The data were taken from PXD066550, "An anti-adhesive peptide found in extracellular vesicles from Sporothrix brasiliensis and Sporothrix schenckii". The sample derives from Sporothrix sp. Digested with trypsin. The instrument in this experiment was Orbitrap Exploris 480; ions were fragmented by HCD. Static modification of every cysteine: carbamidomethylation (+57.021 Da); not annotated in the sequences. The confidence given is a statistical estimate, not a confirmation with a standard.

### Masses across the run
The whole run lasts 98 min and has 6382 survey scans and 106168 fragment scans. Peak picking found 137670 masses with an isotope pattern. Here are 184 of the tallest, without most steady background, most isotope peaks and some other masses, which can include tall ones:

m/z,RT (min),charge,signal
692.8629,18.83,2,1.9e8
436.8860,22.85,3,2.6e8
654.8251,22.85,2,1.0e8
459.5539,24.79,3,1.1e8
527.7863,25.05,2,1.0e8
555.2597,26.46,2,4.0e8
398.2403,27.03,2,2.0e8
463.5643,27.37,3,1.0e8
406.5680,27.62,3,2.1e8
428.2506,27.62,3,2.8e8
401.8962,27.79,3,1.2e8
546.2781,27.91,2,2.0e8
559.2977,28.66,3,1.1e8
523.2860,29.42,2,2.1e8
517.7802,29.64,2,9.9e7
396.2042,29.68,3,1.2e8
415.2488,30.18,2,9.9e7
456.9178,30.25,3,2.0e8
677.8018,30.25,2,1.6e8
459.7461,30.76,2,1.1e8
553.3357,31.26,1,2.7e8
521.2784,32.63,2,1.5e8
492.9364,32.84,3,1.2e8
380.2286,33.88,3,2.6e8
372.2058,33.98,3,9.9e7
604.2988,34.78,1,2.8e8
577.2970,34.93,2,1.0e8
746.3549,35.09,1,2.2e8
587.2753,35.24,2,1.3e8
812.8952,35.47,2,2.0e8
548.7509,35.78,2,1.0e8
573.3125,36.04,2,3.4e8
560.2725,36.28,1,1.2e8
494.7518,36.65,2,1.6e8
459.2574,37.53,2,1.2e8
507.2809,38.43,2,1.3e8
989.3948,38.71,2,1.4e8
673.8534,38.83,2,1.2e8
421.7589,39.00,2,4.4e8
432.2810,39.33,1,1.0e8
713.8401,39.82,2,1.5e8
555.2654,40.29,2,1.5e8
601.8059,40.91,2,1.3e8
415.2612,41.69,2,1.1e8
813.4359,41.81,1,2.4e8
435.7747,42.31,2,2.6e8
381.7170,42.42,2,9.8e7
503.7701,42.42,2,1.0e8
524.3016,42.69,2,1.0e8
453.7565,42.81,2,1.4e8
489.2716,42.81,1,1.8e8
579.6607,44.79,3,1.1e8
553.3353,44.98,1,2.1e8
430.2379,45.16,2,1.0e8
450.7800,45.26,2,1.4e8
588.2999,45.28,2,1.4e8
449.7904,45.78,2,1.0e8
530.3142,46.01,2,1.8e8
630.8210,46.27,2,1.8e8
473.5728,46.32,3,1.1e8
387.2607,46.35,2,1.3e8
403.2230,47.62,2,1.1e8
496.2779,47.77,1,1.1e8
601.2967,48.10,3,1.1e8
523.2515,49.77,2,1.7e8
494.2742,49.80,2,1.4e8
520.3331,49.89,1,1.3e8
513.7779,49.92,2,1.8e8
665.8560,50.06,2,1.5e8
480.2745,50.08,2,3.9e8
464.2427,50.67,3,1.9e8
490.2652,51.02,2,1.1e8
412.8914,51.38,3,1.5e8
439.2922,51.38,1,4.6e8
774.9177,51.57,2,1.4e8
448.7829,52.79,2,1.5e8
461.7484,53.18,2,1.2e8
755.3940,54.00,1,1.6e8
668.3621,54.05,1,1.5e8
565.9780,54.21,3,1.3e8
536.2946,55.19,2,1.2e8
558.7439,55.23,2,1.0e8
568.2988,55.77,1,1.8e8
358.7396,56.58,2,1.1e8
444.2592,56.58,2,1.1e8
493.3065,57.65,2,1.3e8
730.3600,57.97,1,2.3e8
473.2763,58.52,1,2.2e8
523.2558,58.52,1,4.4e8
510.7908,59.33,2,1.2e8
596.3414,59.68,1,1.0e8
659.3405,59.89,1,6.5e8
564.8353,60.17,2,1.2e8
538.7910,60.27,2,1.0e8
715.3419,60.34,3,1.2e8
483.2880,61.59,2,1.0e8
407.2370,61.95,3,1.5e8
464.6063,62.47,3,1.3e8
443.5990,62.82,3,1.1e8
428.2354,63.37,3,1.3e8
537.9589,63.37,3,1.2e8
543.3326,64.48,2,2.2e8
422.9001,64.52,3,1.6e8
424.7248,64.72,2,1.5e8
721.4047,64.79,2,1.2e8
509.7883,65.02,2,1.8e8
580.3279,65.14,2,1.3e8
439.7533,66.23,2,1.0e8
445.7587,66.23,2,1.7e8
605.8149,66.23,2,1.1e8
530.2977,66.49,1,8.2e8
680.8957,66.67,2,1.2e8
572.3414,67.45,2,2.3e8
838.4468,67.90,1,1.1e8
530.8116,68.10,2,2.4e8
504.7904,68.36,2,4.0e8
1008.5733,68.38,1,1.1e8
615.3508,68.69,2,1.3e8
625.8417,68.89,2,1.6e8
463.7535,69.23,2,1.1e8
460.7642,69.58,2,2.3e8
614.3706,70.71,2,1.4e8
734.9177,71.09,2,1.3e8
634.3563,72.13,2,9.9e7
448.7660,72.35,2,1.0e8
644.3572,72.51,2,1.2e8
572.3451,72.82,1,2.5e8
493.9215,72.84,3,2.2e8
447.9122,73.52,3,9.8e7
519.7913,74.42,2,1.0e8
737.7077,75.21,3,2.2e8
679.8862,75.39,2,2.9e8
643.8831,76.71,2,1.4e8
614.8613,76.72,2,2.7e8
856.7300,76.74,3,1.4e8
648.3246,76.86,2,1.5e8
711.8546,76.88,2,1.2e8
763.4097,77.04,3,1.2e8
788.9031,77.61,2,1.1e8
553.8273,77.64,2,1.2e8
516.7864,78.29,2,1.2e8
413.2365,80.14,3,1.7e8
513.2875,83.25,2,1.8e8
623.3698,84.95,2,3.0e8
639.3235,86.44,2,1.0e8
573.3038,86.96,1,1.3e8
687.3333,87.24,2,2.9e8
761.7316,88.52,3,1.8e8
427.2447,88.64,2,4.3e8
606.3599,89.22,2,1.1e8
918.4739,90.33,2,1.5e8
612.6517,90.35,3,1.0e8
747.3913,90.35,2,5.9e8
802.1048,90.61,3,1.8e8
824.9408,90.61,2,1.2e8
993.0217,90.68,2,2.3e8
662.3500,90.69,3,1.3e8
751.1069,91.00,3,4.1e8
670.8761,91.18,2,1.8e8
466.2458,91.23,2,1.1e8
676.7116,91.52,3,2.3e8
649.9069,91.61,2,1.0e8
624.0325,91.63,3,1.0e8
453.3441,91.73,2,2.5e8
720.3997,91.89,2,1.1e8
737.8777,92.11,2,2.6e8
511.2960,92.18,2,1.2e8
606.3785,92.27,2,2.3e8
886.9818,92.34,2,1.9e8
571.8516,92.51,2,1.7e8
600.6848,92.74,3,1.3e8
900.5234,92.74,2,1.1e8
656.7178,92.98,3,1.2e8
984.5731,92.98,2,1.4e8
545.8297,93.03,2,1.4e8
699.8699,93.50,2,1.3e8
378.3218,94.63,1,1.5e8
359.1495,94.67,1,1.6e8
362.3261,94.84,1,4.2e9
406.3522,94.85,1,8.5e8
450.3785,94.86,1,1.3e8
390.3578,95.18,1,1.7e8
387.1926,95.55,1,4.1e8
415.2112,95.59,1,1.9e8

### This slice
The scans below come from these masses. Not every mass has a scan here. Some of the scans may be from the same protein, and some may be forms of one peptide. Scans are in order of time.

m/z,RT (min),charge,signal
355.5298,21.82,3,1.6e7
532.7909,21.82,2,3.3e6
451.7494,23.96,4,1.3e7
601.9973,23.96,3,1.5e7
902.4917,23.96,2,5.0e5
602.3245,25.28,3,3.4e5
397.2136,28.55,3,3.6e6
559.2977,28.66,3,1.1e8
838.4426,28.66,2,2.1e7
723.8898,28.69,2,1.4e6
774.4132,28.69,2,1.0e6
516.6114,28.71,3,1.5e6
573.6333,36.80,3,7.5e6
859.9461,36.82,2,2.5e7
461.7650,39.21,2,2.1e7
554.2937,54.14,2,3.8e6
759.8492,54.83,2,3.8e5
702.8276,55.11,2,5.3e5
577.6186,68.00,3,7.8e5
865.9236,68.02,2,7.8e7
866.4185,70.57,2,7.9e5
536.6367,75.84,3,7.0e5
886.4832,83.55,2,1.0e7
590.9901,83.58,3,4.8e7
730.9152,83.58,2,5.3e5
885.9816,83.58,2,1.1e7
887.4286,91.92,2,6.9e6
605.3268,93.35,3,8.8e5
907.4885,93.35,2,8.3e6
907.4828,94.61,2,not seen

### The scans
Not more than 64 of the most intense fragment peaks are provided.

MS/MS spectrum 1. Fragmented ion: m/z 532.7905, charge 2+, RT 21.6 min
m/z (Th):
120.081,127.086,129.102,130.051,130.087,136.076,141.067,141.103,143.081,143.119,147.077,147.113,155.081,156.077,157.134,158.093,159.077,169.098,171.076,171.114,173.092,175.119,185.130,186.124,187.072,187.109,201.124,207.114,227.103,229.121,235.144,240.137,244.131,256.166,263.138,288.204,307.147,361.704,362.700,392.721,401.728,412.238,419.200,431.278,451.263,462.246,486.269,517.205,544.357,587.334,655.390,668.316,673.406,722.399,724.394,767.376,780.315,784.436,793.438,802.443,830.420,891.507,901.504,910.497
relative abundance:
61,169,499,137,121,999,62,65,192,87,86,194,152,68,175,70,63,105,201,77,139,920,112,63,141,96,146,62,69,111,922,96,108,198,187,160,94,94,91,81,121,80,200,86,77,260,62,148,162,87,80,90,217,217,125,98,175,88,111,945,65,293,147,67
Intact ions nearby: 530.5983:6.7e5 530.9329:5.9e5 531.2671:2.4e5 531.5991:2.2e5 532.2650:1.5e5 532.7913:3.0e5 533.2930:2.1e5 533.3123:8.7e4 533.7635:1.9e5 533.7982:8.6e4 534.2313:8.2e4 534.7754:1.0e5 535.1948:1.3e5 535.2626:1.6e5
Peak identities:
  175.119 y1 +R
  431.278 y3 +QK
  544.357 y4 +L
  673.406 y5 +E
  802.443 y6 +E
  401.728 y6++
  901.504 y7 +V
  451.263 y7++
  263.138 b2 +YV
  158.093 y1-NH3
  655.390 y5-H2O
  784.436 y6-H2O
  392.721 y6-H2O++
  235.144 a2
  201.124 int VE-CO
  229.121 int VE
  136.076 immonium Y
Match: YVEELQKR (confidence 0.99)
Source protein: Ribosomal protein L15 (rpl15, A0ABP0BPA1, Sporothrix eucalyptigena)

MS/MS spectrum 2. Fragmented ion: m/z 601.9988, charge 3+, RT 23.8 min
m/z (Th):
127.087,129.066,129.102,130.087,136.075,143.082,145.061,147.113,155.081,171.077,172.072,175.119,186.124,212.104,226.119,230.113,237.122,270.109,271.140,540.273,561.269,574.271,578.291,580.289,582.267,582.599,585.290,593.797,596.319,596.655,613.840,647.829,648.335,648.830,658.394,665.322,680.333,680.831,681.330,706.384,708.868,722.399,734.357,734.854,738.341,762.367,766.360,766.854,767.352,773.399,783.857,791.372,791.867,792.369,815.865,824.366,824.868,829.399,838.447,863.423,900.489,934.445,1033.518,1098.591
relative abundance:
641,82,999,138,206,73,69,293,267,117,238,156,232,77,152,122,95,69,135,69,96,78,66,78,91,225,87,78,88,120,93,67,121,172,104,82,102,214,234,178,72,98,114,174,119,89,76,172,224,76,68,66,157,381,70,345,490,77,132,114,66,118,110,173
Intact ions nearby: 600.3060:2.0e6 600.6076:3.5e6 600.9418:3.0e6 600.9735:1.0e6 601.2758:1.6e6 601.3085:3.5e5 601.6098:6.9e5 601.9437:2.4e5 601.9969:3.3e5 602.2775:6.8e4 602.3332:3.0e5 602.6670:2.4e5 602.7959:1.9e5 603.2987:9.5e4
Peak identities:
  147.113 y1 +K
  658.394 y6
  900.489 y8 +NQ
  1098.591 y10 +PT
  613.840 y11++ +K
  838.447 y16++
  186.124 b2 +KG
  578.291 b6
  706.384 b7 +K
  708.868 b14++
  129.102 y1-H2O
  130.087 y1-NH3
  561.269 b6-NH3
  593.797 b12-NH3++
  596.319 parent-NH3+++
  136.075 immonium Y
  596.655 parent-NH3+++ iso1
Match: KGATYGKPTNQGVNQLK (confidence 0.99)
Source protein: Ribosomal protein L15 (rpl15, A0ABP0BPA1, Sporothrix eucalyptigena)

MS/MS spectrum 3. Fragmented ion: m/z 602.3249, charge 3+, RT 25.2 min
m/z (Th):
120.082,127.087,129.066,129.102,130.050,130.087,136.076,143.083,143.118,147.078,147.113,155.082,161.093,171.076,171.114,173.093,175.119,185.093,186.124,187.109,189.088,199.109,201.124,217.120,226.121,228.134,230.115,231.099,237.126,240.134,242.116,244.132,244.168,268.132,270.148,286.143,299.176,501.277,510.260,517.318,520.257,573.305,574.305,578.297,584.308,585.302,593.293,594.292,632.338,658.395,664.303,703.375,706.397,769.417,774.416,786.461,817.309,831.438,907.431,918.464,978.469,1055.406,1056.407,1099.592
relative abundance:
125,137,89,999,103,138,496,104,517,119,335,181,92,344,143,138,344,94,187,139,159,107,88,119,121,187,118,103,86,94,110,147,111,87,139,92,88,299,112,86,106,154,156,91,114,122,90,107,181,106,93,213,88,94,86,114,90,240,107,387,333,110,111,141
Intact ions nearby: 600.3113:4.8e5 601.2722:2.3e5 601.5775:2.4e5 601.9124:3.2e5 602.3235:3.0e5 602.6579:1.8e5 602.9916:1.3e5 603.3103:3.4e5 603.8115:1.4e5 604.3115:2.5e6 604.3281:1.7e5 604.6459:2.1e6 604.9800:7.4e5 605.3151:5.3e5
Relative to scan 2, this peptide measures about 0.98 Da heavier. Recurring here: that scan's b2, b6, b7, y1 and y6. Shifted by that mass: that scan's y10 to 1099.592.
Peak identities:
  147.113 y1 +K
  658.395 y6
  786.461 y7 +Q
  1099.592 y10 +PTN[Deamidated]
  186.124 b2 +KG
  578.297 b6
  706.397 b7 +K
  510.260 b10++ +PTN[Deamidated]
  574.305 b11++ +Q
  129.102 y1-H2O
  130.087 y1-NH3
  769.417 y7-NH3
  240.134 b3-NH3
  120.082 b3-H2O++
  594.292 b12-NH3++
  136.076 immonium Y
Match: KGATYGKPTN[Deamidated]QGVNQLK (confidence 0.75)
Source protein: Ribosomal protein L15 (rpl15, A0ABP0BPA1, Sporothrix eucalyptigena), if the peptide is right

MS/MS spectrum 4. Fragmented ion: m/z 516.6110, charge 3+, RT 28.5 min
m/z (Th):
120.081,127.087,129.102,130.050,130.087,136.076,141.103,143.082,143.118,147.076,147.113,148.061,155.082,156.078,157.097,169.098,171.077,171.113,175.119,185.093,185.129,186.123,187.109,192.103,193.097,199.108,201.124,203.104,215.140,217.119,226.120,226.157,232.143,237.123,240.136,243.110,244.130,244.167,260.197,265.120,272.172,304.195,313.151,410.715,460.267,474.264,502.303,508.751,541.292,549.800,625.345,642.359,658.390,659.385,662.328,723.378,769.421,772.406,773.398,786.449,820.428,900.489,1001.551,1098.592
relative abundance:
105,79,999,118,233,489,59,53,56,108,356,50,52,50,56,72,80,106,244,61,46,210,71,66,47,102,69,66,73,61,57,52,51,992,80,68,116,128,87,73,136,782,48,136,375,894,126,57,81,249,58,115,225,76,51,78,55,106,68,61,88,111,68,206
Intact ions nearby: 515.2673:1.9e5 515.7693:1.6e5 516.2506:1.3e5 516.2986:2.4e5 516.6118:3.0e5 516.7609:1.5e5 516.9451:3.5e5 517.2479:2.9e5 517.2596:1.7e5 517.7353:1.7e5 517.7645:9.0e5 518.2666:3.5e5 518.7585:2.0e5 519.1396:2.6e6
Relative to scan 2, the neutral mass is about 256.16 Da lighter. Shared peaks include scan 2's y1, y6, y8 and y10.
Peak identities:
  147.113 y1 +K
  260.197 y2 +L
  502.303 y4 +NQ
  658.390 y6 +GV
  786.449 y7 +Q
  900.489 y8 +N
  1098.592 y10 +PT
  549.800 y10++
  642.359 y12++ +GK
  265.120 b2 +TY
  129.102 y1-H2O
  130.087 y1-NH3
  769.421 y7-NH3
  541.292 y10-NH3++
  237.123 a2
  313.151 int PTN
  136.076 immonium Y
Match: TYGKPTNQGVNQLK (confidence 0.99)
Source protein: Ribosomal protein L15 (rpl15, A0ABP0BPA1, Sporothrix eucalyptigena)

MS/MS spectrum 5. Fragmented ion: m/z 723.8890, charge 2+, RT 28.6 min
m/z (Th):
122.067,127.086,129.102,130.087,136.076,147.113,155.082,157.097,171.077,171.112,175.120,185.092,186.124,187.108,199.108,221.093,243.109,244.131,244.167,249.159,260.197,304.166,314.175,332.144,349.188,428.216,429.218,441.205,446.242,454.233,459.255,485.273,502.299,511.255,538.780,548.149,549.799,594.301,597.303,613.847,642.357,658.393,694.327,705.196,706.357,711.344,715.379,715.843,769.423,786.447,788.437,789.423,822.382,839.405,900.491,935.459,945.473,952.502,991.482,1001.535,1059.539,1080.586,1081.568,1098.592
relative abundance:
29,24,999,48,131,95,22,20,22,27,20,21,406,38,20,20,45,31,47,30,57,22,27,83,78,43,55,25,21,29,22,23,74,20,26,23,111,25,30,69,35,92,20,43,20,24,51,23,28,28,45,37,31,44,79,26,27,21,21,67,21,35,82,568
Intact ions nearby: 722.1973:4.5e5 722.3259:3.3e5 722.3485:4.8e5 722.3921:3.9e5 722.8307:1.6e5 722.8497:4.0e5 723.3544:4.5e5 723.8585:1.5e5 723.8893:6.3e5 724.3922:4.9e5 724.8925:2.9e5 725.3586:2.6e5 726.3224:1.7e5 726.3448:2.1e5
Relative to scan 4, the neutral mass is about 101.05 Da lighter. The two peak together, so the shorter may have broken off the longer in the ion source. Shared peaks include that scan's y2, y4, y6, y7, y8, y10, y10++ and y12++.
Peak identities:
  147.113 y1 +K
  260.197 y2 +L
  502.299 y4 +NQ
  658.393 y6 +GV
  786.447 y7 +Q
  900.491 y8 +N
  1001.535 y9 +T
  1098.592 y10 +P
  549.799 y10++
  613.847 y11++ +K
  642.357 y12++ +G
  221.093 b2 +YG
  349.188 b3 +K
  446.242 b4 +P
  945.473 b9
  129.102 y1-H2O
  130.087 y1-NH3
  485.273 y4-NH3
  769.423 y7-NH3
  1080.586 y10-H2O
  1081.568 y10-NH3
  429.218 b4-NH3
  715.379 parent-NH3++
  157.097 int GV
  171.112 int PT-CO
  186.124 int GK
  199.108 int PT
  243.109 int NQ
  597.303 int PTNQGV
  136.076 immonium Y
Match: YGKPTNQGVNQLK (confidence 0.99)
Source protein: Ribosomal protein L15 (rpl15, A0ABP0BPA1, Sporothrix eucalyptigena)

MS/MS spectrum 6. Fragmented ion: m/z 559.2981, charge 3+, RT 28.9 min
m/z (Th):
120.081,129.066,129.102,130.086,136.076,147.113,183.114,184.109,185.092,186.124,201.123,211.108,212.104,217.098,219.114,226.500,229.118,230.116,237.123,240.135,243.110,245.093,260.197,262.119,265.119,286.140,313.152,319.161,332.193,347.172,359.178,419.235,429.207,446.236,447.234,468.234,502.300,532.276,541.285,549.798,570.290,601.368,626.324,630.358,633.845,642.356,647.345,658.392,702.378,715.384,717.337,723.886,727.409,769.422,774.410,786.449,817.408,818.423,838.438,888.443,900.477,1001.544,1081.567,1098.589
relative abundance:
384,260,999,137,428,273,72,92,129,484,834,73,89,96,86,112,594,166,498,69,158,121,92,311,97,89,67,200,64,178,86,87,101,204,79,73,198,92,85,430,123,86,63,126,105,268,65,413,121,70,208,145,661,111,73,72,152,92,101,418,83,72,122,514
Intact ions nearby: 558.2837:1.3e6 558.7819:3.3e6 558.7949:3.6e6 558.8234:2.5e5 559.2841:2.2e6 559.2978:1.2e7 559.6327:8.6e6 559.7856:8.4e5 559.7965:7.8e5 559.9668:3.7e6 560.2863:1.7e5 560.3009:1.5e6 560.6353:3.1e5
Compared with scan 4, this peptide measures about 128.06 Da heavier. Shared peaks include scan 4's y2, y4, y6, y7, y8, y10, y10++ and y12++.
Peak identities:
  147.113 y1 +K
  260.197 y2 +L
  502.300 y4 +NQ
  601.368 y5 +V
  658.392 y6 +G
  786.449 y7 +Q
  900.477 y8 +N
  1001.544 y9 +T
  1098.589 y10 +P
  549.798 y10++
  642.356 y12++ +GK
  723.886 y13++ +Y
  774.410 y14++ +T
  129.066 b2 +GA
  230.116 b3 +T
  129.102 y1-H2O
  130.086 y1-NH3
  769.422 y7-NH3
  1081.567 y10-NH3
  541.285 y10-NH3++
  633.845 y12-NH3++
  715.384 y13-NH3++
  212.104 b3-H2O
  838.438 parent++
  313.152 int PTN
  136.076 immonium Y
Match: GATYGKPTNQGVNQLK (confidence 0.99)
Source protein: Ribosomal protein L15 (rpl15, A0ABP0BPA1, Sporothrix eucalyptigena)

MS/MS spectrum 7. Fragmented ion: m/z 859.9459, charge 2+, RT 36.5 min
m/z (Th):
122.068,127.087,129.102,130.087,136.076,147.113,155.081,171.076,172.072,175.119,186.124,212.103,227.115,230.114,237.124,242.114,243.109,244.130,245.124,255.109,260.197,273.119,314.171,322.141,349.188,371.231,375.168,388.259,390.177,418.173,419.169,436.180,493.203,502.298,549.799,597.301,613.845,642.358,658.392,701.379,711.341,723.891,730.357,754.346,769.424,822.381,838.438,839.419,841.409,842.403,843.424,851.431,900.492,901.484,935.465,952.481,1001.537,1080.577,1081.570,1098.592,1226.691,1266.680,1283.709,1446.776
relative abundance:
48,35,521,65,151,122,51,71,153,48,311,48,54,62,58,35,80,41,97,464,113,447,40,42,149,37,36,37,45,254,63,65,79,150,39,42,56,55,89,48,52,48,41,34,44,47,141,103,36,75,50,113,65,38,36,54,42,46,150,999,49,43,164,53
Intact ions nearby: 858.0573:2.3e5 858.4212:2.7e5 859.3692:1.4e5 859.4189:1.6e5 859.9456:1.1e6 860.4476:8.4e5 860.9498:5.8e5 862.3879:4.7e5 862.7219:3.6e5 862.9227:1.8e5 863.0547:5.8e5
Relative to scan 6, the neutral mass is about 43.00 Da heavier. Shared peaks include that scan's y4, y6, y8, y9, y10, y10++, y12++ and y13++. Shifted by that mass: scan 6's b2 to 172.072, b3 to 273.119.
Peak identities:
  147.113 y1 +K
  260.197 y2 +L
  388.259 y3 +Q
  502.298 y4 +N
  658.392 y6 +GV
  900.492 y8 +NQ
  1001.537 y9 +T
  1098.592 y10 +P
  549.799 y10++
  1226.691 y11 +K
  613.845 y11++
  1283.709 y12 +G
  642.358 y12++
  1446.776 y13 +Y
  723.891 y13++
  172.072 b2 +[Carbamyl]-GA
  273.119 b3 +T
  436.180 b4 +Y
  493.203 b5 +G
  730.357 b14++
  129.102 y1-H2O
  130.087 y1-NH3
  371.231 y3-NH3
  769.424 y7-NH3
  1080.577 y10-H2O
  1081.570 y10-NH3
  1266.680 y12-NH3
  255.109 b3-H2O
  418.173 b4-H2O
  245.124 a3
  851.431 parent-NH3++
  186.124 int GK
  243.109 int NQ
  322.141 int TYG
  349.188 int YGK
  597.301 int PTNQGV
  136.076 immonium Y
Match: [Carbamyl]-GATYGKPTNQGVNQLK (confidence 0.90)
Source protein: Ribosomal protein L15 (rpl15, A0ABP0BPA1, Sporothrix eucalyptigena)

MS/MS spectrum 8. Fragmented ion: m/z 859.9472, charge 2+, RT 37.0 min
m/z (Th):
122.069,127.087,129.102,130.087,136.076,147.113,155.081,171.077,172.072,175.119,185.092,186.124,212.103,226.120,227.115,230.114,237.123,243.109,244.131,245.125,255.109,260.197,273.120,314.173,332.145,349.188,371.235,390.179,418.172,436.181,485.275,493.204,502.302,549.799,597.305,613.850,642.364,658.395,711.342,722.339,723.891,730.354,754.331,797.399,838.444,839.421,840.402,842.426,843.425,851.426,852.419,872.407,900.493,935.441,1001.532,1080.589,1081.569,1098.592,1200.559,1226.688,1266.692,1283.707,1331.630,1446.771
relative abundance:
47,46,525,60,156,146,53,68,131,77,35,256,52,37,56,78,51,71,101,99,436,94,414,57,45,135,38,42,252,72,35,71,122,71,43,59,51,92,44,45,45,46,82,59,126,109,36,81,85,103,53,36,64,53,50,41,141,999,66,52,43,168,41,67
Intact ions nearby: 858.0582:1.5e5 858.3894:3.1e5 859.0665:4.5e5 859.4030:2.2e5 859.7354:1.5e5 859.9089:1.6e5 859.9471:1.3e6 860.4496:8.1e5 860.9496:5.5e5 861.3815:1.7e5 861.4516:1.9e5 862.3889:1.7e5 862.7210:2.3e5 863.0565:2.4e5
Same precursor as scan 7. The peaks in common include that scan's y10, y10++, y11, y11++, y12, y12++, y13 and y13++.
Peak identities:
  147.113 y1 +K
  260.197 y2 +L
  502.302 y4 +NQ
  658.395 y6 +GV
  900.493 y8 +NQ
  1001.532 y9 +T
  1098.592 y10 +P
  549.799 y10++
  1226.688 y11 +K
  613.850 y11++
  1283.707 y12 +G
  642.364 y12++
  1446.771 y13 +Y
  723.891 y13++
  172.072 b2 +[Carbamyl]-GA
  273.120 b3 +T
  436.181 b4 +Y
  493.204 b5 +G
  1331.630 b13
  730.354 b14++ +Q
  129.102 y1-H2O
  130.087 y1-NH3
  371.235 y3-NH3
  485.275 y4-NH3
  1080.589 y10-H2O
  1081.569 y10-NH3
  1266.692 y12-NH3
  255.109 b3-H2O
  418.172 b4-H2O
  1200.559 b12-NH3
  245.125 a3
  851.426 parent-NH3++
  186.124 int GK
  243.109 int NQ
  349.188 int YGK
  136.076 immonium Y
Match: [Carbamyl]-GATYGKPTNQGVNQLK (confidence 0.90)
Source protein: Ribosomal protein L15 (rpl15, A0ABP0BPA1, Sporothrix eucalyptigena)

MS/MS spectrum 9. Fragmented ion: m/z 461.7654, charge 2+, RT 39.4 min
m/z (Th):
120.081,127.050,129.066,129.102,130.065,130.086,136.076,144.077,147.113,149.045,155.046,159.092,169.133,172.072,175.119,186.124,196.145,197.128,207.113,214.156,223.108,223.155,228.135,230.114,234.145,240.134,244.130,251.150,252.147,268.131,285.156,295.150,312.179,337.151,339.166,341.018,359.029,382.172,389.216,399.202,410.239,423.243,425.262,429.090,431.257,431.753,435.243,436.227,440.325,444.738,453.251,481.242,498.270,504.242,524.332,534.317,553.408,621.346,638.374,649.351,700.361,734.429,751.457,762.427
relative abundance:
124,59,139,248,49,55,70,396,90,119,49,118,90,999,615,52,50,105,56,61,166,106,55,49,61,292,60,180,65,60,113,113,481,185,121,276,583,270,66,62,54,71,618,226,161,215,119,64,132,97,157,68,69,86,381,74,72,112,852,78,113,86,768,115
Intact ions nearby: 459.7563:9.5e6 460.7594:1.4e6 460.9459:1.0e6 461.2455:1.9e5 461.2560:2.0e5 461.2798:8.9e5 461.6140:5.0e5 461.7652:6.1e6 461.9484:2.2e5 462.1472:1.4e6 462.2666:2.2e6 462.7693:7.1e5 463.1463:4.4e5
Peak identities:
  175.119 y1 +R
  312.179 y2 +H
  425.262 y3 +I
  524.332 y4 +V
  638.374 y5 +N
  751.457 y6 +L
  172.072 b1 +[Carbamyl]-Q
  285.156 b2 +L
  399.202 b3 +N
  498.270 b4 +V
  295.150 y2-NH3
  621.346 y5-NH3
  734.429 y6-NH3
  268.131 b2-NH3
  382.172 b3-NH3
  481.242 b4-NH3
  144.077 a1
  453.251 parent-NH3++
  223.155 int IH-CO
  228.135 int LN
  251.150 int IH
Match: [Carbamyl]-QLNVIHR (confidence 0.85)
Source protein: Ribosomal protein L15 (rpl15, A0ABP0BPA1, Sporothrix eucalyptigena)

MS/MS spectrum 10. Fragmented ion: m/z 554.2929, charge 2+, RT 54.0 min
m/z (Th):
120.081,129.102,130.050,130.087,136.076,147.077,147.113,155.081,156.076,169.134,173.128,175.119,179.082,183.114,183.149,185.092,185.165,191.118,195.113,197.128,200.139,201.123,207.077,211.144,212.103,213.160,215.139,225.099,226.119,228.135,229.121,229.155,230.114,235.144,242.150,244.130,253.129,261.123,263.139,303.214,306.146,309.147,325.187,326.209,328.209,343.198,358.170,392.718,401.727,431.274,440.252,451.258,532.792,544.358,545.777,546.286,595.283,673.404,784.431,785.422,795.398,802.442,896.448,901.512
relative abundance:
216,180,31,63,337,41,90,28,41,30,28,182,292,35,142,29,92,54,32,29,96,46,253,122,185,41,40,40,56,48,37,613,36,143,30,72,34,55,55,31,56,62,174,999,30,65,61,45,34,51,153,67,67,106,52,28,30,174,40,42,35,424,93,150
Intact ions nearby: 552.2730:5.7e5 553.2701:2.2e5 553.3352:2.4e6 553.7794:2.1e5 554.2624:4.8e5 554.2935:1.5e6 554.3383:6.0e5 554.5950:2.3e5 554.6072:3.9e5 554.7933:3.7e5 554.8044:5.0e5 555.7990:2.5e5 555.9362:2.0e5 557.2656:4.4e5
Relative to scan 1, this peptide measures about 43.00 Da heavier. The peaks in common include scan 1's y1, y3, y4, y5, y6, y6++, y7 and y7++. Shifted by that mass: that scan's b2 to 306.146.
Peak identities:
  175.119 y1 +R
  303.214 y2 +K
  431.274 y3 +Q
  544.358 y4 +L
  673.404 y5 +E
  802.442 y6 +E
  401.727 y6++
  901.512 y7 +V
  451.258 y7++
  207.077 b1 +[Carbamyl]-Y
  306.146 b2 +V
  784.431 y6-H2O
  785.422 y6-NH3
  392.718 y6-H2O++
  179.082 a1
  545.777 parent-NH3++
  136.076 immonium Y
Match: [Carbamyl]-YVEELQKR (confidence 0.80)
Source protein: Ribosomal protein L15 (rpl15, A0ABP0BPA1, Sporothrix eucalyptigena), if the peptide is right

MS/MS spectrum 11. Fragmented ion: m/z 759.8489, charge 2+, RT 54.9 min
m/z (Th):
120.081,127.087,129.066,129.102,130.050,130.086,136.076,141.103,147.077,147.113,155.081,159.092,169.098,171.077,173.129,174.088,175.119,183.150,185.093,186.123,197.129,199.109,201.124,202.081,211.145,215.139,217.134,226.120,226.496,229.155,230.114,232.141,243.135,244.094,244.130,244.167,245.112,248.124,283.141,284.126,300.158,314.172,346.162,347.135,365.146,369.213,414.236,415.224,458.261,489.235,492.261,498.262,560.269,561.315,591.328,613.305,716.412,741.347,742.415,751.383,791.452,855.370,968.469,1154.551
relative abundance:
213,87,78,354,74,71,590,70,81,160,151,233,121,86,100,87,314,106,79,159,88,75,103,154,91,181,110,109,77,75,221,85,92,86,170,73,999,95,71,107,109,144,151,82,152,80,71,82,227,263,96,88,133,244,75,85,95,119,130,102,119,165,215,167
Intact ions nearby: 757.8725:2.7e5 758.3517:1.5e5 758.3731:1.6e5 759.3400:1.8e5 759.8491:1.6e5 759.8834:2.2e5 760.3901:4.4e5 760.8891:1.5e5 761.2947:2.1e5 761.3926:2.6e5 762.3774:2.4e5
Peak identities:
  147.113 y1 +K
  498.262 y4 +STY
  741.347 y6 +QD
  855.370 y7 +N
  968.469 y8 +I
  1154.551 y9 +W
  202.081 b2 +NS
  365.146 b3 +Y
  129.102 y1-H2O
  130.086 y1-NH3
  347.135 b3-H2O
  174.088 a2
  136.076 immonium Y
  159.092 immonium W
Match: NSYWINQDSTYK (confidence 0.99)
Source protein: a variant or close relative of Ribosomal protein L15 (rpl15, A0ABP0BPA1, Sporothrix eucalyptigena)

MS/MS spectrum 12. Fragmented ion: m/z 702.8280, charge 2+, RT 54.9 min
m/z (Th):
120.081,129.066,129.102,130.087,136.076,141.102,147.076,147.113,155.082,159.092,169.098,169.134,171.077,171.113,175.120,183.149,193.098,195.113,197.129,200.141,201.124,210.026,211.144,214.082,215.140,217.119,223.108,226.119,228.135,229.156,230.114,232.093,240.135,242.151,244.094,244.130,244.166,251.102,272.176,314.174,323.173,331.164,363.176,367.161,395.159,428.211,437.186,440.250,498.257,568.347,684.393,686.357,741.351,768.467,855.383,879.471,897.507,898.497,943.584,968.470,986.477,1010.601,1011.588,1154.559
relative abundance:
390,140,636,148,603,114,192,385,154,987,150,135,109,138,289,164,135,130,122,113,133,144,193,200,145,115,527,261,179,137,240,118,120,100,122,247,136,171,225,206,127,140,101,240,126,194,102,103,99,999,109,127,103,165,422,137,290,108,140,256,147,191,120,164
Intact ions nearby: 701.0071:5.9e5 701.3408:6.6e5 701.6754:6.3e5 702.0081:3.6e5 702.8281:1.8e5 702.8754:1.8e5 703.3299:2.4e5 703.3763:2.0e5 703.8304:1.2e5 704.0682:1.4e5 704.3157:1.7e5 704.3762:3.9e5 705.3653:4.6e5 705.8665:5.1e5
Compared with scan 11, this peptide measures about 114.04 Da lighter. Shared peaks include that scan's y1, y4, y6, y7, y8 and y9. Moved by the same mass: that scan's b3 to 251.102 (b2 here).
Peak identities:
  147.113 y1 +K
  498.257 y4 +STY
  741.351 y6 +QD
  855.383 y7 +N
  968.470 y8 +I
  1154.559 y9 +W
  251.102 b2 +SY
  437.186 b3 +W
  129.102 y1-H2O
  130.087 y1-NH3
  223.108 a2
  136.076 immonium Y
  159.092 immonium W
Match: SYWINQDSTYK (confidence 0.99)
Source protein: a variant or close relative of Ribosomal protein L15 (rpl15, A0ABP0BPA1, Sporothrix eucalyptigena)

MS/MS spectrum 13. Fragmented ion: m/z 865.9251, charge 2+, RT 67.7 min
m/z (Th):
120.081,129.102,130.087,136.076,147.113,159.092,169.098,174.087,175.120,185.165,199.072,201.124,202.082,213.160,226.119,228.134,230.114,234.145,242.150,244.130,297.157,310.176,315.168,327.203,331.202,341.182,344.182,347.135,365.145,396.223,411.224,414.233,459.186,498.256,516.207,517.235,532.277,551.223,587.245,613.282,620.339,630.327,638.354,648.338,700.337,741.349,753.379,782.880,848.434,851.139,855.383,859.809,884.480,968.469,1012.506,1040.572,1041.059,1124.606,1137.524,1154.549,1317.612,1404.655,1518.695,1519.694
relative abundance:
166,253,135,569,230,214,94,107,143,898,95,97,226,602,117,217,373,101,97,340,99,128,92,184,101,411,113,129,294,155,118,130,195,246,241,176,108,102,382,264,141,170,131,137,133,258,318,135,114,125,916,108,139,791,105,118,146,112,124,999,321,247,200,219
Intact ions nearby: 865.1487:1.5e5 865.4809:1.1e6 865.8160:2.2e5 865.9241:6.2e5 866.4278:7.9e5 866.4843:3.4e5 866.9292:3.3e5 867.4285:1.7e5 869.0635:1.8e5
Relative to scan 11, this peptide measures about 212.15 Da heavier. Recurring here: that scan's y1, y4, y6, y7, y8 and y9. Moved by the same mass: scan 11's b2 to 414.233 (b4 here).
Peak identities:
  147.113 y1 +K
  310.176 y2 +Y
  411.224 y3 +T
  498.256 y4 +S
  613.282 y5 +D
  741.349 y6 +Q
  855.383 y7 +N
  968.469 y8 +I
  1154.549 y9 +W
  1317.612 y10 +Y
  1404.655 y11 +S
  1518.695 y12 +N
  213.160 b2 +VL
  327.203 b3 +N
  414.233 b4 +S
  129.102 y1-H2O
  130.087 y1-NH3
  1137.524 y9-NH3
  396.223 b4-H2O
  185.165 a2
  174.087 int NS-CO
  202.082 int NS
  228.134 int LN
  297.157 int LNS-H2O
  315.168 int LNS
  347.135 int NSY-H2O
  365.145 int NSY
  551.223 int NSYW
  136.076 immonium Y
  159.092 immonium W
  1519.694 y12 iso1
Match: VLNSYWINQDSTYK (confidence 0.99)
Source protein: a variant or close relative of Ribosomal protein L15 (rpl15, A0ABP0BPA1, Sporothrix eucalyptigena)

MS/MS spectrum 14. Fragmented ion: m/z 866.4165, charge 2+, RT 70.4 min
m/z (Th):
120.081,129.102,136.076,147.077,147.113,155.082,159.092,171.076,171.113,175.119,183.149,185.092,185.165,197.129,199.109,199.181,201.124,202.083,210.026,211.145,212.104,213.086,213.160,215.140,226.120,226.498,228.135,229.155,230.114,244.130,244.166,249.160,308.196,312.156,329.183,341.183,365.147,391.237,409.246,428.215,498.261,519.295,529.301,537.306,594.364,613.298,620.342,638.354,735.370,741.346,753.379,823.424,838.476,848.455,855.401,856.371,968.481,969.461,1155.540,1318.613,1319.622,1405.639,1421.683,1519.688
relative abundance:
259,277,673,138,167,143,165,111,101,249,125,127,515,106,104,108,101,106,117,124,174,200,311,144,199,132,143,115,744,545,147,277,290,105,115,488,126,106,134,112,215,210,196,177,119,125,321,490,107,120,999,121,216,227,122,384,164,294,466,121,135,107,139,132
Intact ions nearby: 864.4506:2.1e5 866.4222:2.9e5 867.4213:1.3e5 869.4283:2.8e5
Relative to scan 13, this peptide measures about 0.98 Da heavier. The peaks in common include scan 13's b2, y1, y4 and y6. Shifted by that mass: scan 13's y7 to 856.371, y8 to 969.461, y9 to 1155.540, y10 to 1318.613, y11 to 1405.639.
Peak identities:
  147.113 y1 +K
  498.261 y4 +STY
  613.298 y5 +D
  741.346 y6 +Q
  856.371 y7 +N[Deamidated]
  969.461 y8 +I
  1155.540 y9 +W
  1318.613 y10 +Y
  1405.639 y11 +S
  1519.688 y12 +N
  213.160 b2 +VL
  129.102 y1-H2O
  185.165 a2
  365.147 int NSY
  136.076 immonium Y
  159.092 immonium W
  1319.622 y10 iso1
Match: VLNSYWIN[Deamidated]QDSTYK (confidence 0.98)
Source protein: a variant or close relative of Ribosomal protein L15 (rpl15, A0ABP0BPA1, Sporothrix eucalyptigena)

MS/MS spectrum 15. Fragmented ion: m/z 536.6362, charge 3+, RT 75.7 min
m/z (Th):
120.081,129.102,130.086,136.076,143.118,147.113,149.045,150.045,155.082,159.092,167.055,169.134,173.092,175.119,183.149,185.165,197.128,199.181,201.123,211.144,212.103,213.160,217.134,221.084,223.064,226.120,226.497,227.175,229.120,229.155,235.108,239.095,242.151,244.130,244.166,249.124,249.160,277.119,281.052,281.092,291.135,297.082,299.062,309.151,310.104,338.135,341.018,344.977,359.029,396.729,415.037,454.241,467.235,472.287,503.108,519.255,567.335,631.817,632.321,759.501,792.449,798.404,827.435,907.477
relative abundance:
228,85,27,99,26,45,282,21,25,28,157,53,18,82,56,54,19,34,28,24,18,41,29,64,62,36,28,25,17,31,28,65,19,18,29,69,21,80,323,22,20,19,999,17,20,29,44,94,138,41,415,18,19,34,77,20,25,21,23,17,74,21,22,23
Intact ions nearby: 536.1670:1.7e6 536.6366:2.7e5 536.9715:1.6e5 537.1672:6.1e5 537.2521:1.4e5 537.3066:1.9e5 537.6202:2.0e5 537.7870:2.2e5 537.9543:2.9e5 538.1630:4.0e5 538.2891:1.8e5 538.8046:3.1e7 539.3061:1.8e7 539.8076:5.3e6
Peak identities:
  175.119 y1 +R
  567.335 y5
  792.449 y7 +PQ
  396.729 y7++
  907.477 y8 +D
  454.241 y8++
  277.119 b2 +FE
  249.124 a2
  120.081 immonium F
Match: FEVILVDPQHAAIR (confidence 0.50)
Source protein: Ribosomal protein L15 (rpl15, A0ABP0BPA1, Sporothrix eucalyptigena), if the peptide is right

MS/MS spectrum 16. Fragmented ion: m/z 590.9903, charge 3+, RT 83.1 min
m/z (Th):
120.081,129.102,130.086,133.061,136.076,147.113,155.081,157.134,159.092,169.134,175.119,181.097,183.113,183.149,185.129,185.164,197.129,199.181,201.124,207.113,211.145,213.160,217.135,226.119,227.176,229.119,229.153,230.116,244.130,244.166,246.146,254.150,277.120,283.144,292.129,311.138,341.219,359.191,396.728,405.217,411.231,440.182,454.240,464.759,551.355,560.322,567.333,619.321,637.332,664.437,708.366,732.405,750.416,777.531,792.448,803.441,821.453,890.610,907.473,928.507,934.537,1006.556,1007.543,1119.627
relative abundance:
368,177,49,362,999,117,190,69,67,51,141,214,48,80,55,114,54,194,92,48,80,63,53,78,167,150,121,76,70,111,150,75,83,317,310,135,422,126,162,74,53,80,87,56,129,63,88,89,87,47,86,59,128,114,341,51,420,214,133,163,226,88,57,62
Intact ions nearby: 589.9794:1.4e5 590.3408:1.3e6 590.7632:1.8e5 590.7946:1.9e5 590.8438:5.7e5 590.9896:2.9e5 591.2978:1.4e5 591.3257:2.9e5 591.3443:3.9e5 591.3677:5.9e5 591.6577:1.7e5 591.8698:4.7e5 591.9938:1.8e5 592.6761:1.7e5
Peak identities:
  175.119 y1 +R
  567.333 y5
  792.448 y7 +PQ
  396.728 y7++
  907.473 y8 +D
  454.240 y8++
  1119.627 y10 +LV
  560.322 y10++
  311.138 b2 +YF
  440.182 b3 +E
  283.144 a2
  120.081 immonium F
  136.076 immonium Y
Match: YFEVILVDPQHAAIR (confidence 0.99)
Source protein: Ribosomal protein L15 (rpl15, A0ABP0BPA1, Sporothrix eucalyptigena)

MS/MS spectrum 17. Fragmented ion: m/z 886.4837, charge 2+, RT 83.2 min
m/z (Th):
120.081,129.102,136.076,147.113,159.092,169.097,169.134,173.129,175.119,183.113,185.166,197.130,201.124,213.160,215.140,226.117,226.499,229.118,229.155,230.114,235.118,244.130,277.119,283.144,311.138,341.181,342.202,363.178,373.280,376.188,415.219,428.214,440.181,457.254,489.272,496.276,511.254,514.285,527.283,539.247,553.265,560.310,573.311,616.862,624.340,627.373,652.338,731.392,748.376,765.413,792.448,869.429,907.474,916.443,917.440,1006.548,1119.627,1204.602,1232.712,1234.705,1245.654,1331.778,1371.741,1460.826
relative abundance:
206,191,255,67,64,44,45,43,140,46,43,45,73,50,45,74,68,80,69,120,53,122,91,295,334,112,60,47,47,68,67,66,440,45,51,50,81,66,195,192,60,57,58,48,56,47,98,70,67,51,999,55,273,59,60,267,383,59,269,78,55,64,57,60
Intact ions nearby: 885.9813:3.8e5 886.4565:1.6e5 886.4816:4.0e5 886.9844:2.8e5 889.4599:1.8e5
Peak identities:
  175.119 y1 +R
  792.448 y7
  907.474 y8 +D
  1006.548 y9 +V
  1119.627 y10 +L
  560.310 y10++
  1232.712 y11 +I
  616.862 y11++
  1331.778 y12 +V
  1460.826 y13 +E
  311.138 b2 +YF
  440.181 b3 +E
  539.247 b4 +V
  652.338 b5 +I
  765.413 b6 +L
  1204.602 b10
  283.144 a2
  511.254 a4
  624.340 a5
  185.166 int VI-CO
  201.124 int EV-CO
  213.160 int VI
  226.117 int PQ
  229.118 int EV
  277.119 int FE
  342.202 int EVI
  363.178 int PQH
  376.188 int FEV
  489.272 int FEVI
  120.081 immonium F
  136.076 immonium Y
Match: YFEVILVDPQHAAIR as its M+1 isotope (confidence 0.99)
Source protein: Ribosomal protein L15 (rpl15, A0ABP0BPA1, Sporothrix eucalyptigena)

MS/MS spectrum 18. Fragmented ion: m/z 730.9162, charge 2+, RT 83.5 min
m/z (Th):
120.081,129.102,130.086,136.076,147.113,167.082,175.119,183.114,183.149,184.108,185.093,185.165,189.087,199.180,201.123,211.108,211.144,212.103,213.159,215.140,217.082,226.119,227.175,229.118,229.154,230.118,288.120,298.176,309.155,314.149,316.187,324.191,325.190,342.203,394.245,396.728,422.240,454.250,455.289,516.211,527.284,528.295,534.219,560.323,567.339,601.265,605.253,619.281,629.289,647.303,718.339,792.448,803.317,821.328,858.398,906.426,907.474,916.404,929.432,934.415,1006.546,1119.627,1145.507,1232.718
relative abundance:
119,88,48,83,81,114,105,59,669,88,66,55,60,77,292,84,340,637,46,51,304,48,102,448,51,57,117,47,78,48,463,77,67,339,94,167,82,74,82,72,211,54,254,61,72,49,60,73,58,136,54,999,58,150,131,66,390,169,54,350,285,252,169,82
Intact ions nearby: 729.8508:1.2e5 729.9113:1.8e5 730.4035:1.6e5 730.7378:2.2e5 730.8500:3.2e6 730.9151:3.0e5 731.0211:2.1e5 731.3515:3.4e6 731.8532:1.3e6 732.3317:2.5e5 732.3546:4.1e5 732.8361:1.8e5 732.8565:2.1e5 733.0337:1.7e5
Compared with scan 16, the neutral mass is about 310.13 Da lighter. The two peak together, so the shorter may have broken off the longer in the ion source. Shared peaks include that scan's y1, y5, y7, y7++, y8, y8++, y10 and y10++.
Peak identities:
  175.119 y1 +R
  567.339 y5
  792.448 y7 +PQ
  396.728 y7++
  907.474 y8 +D
  454.250 y8++
  1006.546 y9 +V
  1119.627 y10 +L
  560.323 y10++
  1232.718 y11 +I
  229.118 b2 +EV
  342.203 b3 +I
  455.289 b4 +L
  211.108 b2-H2O
  324.191 b3-H2O
  201.123 a2
Match: EVILVDPQHAAIR (confidence 0.99)
Source protein: Ribosomal protein L15 (rpl15, A0ABP0BPA1, Sporothrix eucalyptigena)

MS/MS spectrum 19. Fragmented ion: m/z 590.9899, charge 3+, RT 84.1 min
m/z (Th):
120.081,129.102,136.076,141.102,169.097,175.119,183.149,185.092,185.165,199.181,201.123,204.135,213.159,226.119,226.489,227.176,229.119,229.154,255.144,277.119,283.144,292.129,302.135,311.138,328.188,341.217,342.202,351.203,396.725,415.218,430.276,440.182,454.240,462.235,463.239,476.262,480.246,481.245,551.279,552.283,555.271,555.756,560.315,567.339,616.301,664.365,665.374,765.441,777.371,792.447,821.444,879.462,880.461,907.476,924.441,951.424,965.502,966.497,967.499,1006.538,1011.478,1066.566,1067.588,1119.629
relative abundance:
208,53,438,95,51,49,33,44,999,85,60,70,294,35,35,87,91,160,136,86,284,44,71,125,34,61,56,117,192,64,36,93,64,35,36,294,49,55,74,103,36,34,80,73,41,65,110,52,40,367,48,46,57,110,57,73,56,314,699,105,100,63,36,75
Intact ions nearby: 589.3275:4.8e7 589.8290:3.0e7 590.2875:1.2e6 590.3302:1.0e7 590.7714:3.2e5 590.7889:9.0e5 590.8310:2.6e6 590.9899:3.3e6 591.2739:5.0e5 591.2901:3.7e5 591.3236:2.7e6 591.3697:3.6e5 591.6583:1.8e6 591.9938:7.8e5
Same precursor as scan 16. Recurring here: that scan's y1, y5, y7, y7++, y8, y8++, y10 and y10++.
Peak identities:
  175.119 y1 +R
  430.276 y4 +AAI
  567.339 y5 +H
  792.447 y7 +PQ
  396.725 y7++
  907.476 y8 +D
  454.240 y8++
  1006.538 y9 +V
  1119.629 y10 +L
  560.315 y10++
  311.138 b2 +YF
  440.182 b3 +E
  283.144 a2
  328.188 int LVD
  342.202 int EVI
  120.081 immonium F
  136.076 immonium Y
Match: YFEVILVDPQHAAIR (confidence 0.99)
Source protein: Ribosomal protein L15 (rpl15, A0ABP0BPA1, Sporothrix eucalyptigena)

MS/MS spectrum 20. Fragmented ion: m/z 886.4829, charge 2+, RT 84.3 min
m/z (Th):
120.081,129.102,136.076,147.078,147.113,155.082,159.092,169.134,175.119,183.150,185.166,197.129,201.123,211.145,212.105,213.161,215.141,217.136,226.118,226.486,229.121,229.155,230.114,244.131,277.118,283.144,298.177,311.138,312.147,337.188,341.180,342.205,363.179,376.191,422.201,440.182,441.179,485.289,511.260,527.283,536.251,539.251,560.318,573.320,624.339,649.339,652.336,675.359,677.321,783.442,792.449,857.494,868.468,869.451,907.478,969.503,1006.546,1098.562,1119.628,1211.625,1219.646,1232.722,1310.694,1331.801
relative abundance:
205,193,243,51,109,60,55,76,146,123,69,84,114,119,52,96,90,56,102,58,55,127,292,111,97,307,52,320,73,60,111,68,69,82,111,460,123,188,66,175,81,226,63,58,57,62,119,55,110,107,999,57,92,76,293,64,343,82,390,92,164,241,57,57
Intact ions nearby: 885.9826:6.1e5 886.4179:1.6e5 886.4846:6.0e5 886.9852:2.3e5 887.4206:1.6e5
Peak identities:
  175.119 y1 +R
  792.449 y7
  907.478 y8 +D
  1006.546 y9 +V
  1119.628 y10 +L
  560.318 y10++
  1232.722 y11 +I
  311.138 b2 +YF
  440.182 b3 +E
  539.251 b4 +V
  652.336 b5 +I
  283.144 a2
  511.260 a4
  624.339 a5
  185.166 int VI-CO
  201.123 int EV-CO
  213.161 int VI
  226.118 int PQ
  229.121 int EV
  277.118 int FE
  342.205 int EVI
  363.179 int PQH
  120.081 immonium F
  136.076 immonium Y
Match: YFEVILVDPQHAAIR as its M+1 isotope (confidence 0.99)
Source protein: Ribosomal protein L15 (rpl15, A0ABP0BPA1, Sporothrix eucalyptigena)

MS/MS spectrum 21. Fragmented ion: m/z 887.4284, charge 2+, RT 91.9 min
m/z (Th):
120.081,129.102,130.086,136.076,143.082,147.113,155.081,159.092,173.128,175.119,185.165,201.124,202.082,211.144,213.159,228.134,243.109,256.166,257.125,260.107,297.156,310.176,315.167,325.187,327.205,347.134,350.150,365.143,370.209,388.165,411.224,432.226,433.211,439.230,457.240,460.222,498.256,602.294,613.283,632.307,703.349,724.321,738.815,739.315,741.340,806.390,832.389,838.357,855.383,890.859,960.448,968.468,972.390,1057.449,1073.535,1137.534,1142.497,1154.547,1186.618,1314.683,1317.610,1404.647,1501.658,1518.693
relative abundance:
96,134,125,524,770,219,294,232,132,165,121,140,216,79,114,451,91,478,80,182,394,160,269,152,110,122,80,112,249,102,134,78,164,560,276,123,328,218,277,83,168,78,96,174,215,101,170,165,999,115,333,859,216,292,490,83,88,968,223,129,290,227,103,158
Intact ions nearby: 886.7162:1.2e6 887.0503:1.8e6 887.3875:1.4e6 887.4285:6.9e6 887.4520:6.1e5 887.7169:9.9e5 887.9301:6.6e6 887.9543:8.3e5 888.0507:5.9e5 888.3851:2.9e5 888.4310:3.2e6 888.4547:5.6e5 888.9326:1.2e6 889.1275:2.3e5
Against scan 13, the neutral mass is about 43.01 Da heavier. Shared peaks include scan 13's y5, y6, y7, y8, y9, y10, y11 and y12. Shifted by that mass: that scan's b2 to 256.166, b3 to 370.209, b4 to 457.240.
Peak identities:
  147.113 y1 +K
  310.176 y2 +Y
  411.224 y3 +T
  498.256 y4 +S
  613.283 y5 +D
  741.340 y6 +Q
  855.383 y7 +N
  968.468 y8 +I
  1154.547 y9 +W
  1317.610 y10 +Y
  1404.647 y11 +S
  1518.693 y12 +N
  143.082 b1 +[Carbamyl]-V
  256.166 b2 +L
  370.209 b3 +N
  457.240 b4 +S
  806.390 b6 +YW
  129.102 y1-H2O
  130.086 y1-NH3
  724.321 y6-NH3
  838.357 y7-NH3
  1501.658 y12-NH3
  439.230 b4-H2O
  602.294 b5-H2O
  202.082 int NS
  228.134 int LN
  243.109 int NQ
  297.156 int LNS-H2O
  315.167 int LNS
  347.134 int NSY-H2O
  350.150 int YW
  365.143 int NSY
  136.076 immonium Y
  159.092 immonium W
Match: [Carbamyl]-VLNSYWINQDSTYK (confidence 0.90)
Source protein: a variant or close relative of Ribosomal protein L15 (rpl15, A0ABP0BPA1, Sporothrix eucalyptigena)

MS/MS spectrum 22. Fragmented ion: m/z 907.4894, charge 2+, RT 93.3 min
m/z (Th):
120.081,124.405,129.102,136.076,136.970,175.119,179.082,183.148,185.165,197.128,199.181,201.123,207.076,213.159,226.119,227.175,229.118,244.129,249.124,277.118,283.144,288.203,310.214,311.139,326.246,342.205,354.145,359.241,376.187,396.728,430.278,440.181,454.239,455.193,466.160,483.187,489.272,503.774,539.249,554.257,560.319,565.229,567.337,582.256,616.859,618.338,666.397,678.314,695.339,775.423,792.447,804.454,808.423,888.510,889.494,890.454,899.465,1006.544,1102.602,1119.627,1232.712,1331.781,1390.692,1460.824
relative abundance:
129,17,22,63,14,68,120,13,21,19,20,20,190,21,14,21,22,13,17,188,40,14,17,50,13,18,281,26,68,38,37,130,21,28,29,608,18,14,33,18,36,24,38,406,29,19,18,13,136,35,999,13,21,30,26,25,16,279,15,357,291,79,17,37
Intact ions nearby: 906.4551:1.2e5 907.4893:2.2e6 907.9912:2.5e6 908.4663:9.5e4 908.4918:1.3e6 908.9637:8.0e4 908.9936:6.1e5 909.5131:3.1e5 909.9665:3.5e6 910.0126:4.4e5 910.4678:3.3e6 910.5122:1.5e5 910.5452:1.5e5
Against scan 16, this peptide measures about 43.02 Da heavier. Recurring here: scan 16's y1, y5, y7, y7++, y8++, y10 and y10++. Moved by the same mass: that scan's b2 to 354.145, b3 to 483.187.
Peak identities:
  175.119 y1 +R
  288.203 y2 +I
  359.241 y3 +A
  430.278 y4 +A
  567.337 y5 +H
  792.447 y7 +PQ
  396.728 y7++
  454.239 y8++ +D
  1006.544 y9 +V
  503.774 y9++
  1119.627 y10 +L
  560.319 y10++
  1232.712 y11 +I
  616.859 y11++
  1331.781 y12 +V
  666.397 y12++
  1460.824 y13 +E
  804.454 y14++ +F
  207.076 b1 +[Carbamyl]-Y
  354.145 b2 +F
  483.187 b3 +E
  582.256 b4 +V
  695.339 b5 +I
  808.423 b6 +L
  775.423 y7-NH3
  890.454 y8-NH3
  1102.602 y10-NH3
  179.082 a1
  455.193 a3
  554.257 a4
  185.165 int VI-CO
  199.181 int IL-CO
  201.123 int EV-CO
  213.159 int VI
  226.119 int PQ
  227.175 int IL
  229.118 int EV
  249.124 int FE-CO
  277.118 int FE
  326.246 int VIL
  342.205 int EVI
  376.187 int FEV
  489.272 int FEVI
  618.338 int PQHAAI
  120.081 immonium F
  136.076 immonium Y
Match: [Carbamyl]-YFEVILVDPQHAAIR (confidence 0.90)
Source protein: Ribosomal protein L15 (rpl15, A0ABP0BPA1, Sporothrix eucalyptigena)

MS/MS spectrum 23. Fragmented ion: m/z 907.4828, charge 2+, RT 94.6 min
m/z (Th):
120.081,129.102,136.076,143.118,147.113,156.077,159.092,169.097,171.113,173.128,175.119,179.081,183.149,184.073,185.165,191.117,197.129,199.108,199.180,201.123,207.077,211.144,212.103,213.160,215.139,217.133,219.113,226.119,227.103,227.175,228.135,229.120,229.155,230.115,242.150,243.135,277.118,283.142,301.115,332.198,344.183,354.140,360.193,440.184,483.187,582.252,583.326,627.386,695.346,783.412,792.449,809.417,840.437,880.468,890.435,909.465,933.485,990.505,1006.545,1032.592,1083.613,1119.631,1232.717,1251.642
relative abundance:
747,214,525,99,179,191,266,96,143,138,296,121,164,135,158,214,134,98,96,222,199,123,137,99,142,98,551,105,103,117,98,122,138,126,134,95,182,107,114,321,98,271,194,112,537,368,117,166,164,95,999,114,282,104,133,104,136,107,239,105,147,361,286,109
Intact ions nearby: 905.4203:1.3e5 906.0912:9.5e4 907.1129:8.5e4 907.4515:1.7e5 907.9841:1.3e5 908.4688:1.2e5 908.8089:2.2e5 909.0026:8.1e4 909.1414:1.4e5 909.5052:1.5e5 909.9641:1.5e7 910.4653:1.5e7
The same precursor as scan 22. Shared peaks include scan 22's b3, b4, b5, y1, y7, y9, y10 and y11.
Peak identities:
  175.119 y1 +R
  792.449 y7
  1006.545 y9 +VD
  1119.631 y10 +L
  1232.717 y11 +I
  207.077 b1 +[Carbamyl]-Y
  354.140 b2 +F
  483.187 b3 +E
  582.252 b4 +V
  695.346 b5 +I
  179.081 a1
  185.165 int VI-CO
  199.180 int IL-CO
  201.123 int EV-CO
  213.160 int VI
  226.119 int PQ
  227.175 int IL
  229.120 int EV
  277.118 int FE
  120.081 immonium F
  136.076 immonium Y
Match: [Carbamyl]-YFEVILVDPQHAAIR (confidence 0.90)
Source protein: Ribosomal protein L15 (rpl15, A0ABP0BPA1, Sporothrix eucalyptigena)

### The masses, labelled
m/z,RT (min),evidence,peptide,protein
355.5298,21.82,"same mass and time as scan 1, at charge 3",YVEELQKR,rpl15
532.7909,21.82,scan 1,YVEELQKR,rpl15
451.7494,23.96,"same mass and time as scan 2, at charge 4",KGATYGKPTNQGVNQLK,rpl15
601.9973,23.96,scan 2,KGATYGKPTNQGVNQLK,rpl15
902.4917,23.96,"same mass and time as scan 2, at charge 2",KGATYGKPTNQGVNQLK,rpl15
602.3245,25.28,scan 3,KGATYGKPTN[Deamidated]QGVNQLK (uncertain),"rpl15, if the peptide is right"
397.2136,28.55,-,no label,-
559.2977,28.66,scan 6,GATYGKPTNQGVNQLK,rpl15
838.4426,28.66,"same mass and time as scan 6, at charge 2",GATYGKPTNQGVNQLK,rpl15
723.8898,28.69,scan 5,YGKPTNQGVNQLK,rpl15
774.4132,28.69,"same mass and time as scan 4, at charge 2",TYGKPTNQGVNQLK,rpl15
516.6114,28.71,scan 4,TYGKPTNQGVNQLK,rpl15
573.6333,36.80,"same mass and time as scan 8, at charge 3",[Carbamyl]-GATYGKPTNQGVNQLK,rpl15
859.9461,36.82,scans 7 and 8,[Carbamyl]-GATYGKPTNQGVNQLK,rpl15
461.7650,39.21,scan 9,[Carbamyl]-QLNVIHR,rpl15
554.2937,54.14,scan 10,[Carbamyl]-YVEELQKR (uncertain),"rpl15, if the peptide is right"
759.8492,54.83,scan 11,NSYWINQDSTYK,a variant or close relative of rpl15
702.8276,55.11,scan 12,SYWINQDSTYK,a variant or close relative of rpl15
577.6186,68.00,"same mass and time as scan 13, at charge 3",VLNSYWINQDSTYK,a variant or close relative of rpl15
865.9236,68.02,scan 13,VLNSYWINQDSTYK,a variant or close relative of rpl15
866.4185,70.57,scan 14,VLNSYWIN[Deamidated]QDSTYK,a variant or close relative of rpl15
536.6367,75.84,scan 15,FEVILVDPQHAAIR (uncertain),"rpl15, if the peptide is right"
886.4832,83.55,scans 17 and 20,YFEVILVDPQHAAIR as its M+1 isotope,rpl15
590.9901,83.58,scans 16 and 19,YFEVILVDPQHAAIR,rpl15
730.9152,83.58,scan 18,EVILVDPQHAAIR,rpl15
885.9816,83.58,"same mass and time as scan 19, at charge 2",YFEVILVDPQHAAIR,rpl15
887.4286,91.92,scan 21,[Carbamyl]-VLNSYWINQDSTYK,a variant or close relative of rpl15
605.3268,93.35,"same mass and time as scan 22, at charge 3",[Carbamyl]-YFEVILVDPQHAAIR,rpl15
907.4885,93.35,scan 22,[Carbamyl]-YFEVILVDPQHAAIR,rpl15
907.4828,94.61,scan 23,[Carbamyl]-YFEVILVDPQHAAIR,rpl15

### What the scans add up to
- Scans 1, 2, 4, 5, 6, 7, 8, 9, 11, 12, 13, 14, 16, 17, 18, 19, 20, 21, 22 and 23: 11 peptides of Ribosomal protein L15 (rpl15, A0ABP0BPA1, Sporothrix eucalyptigena) or of its close relatives. Scans 3, 10 and 15 may belong here too.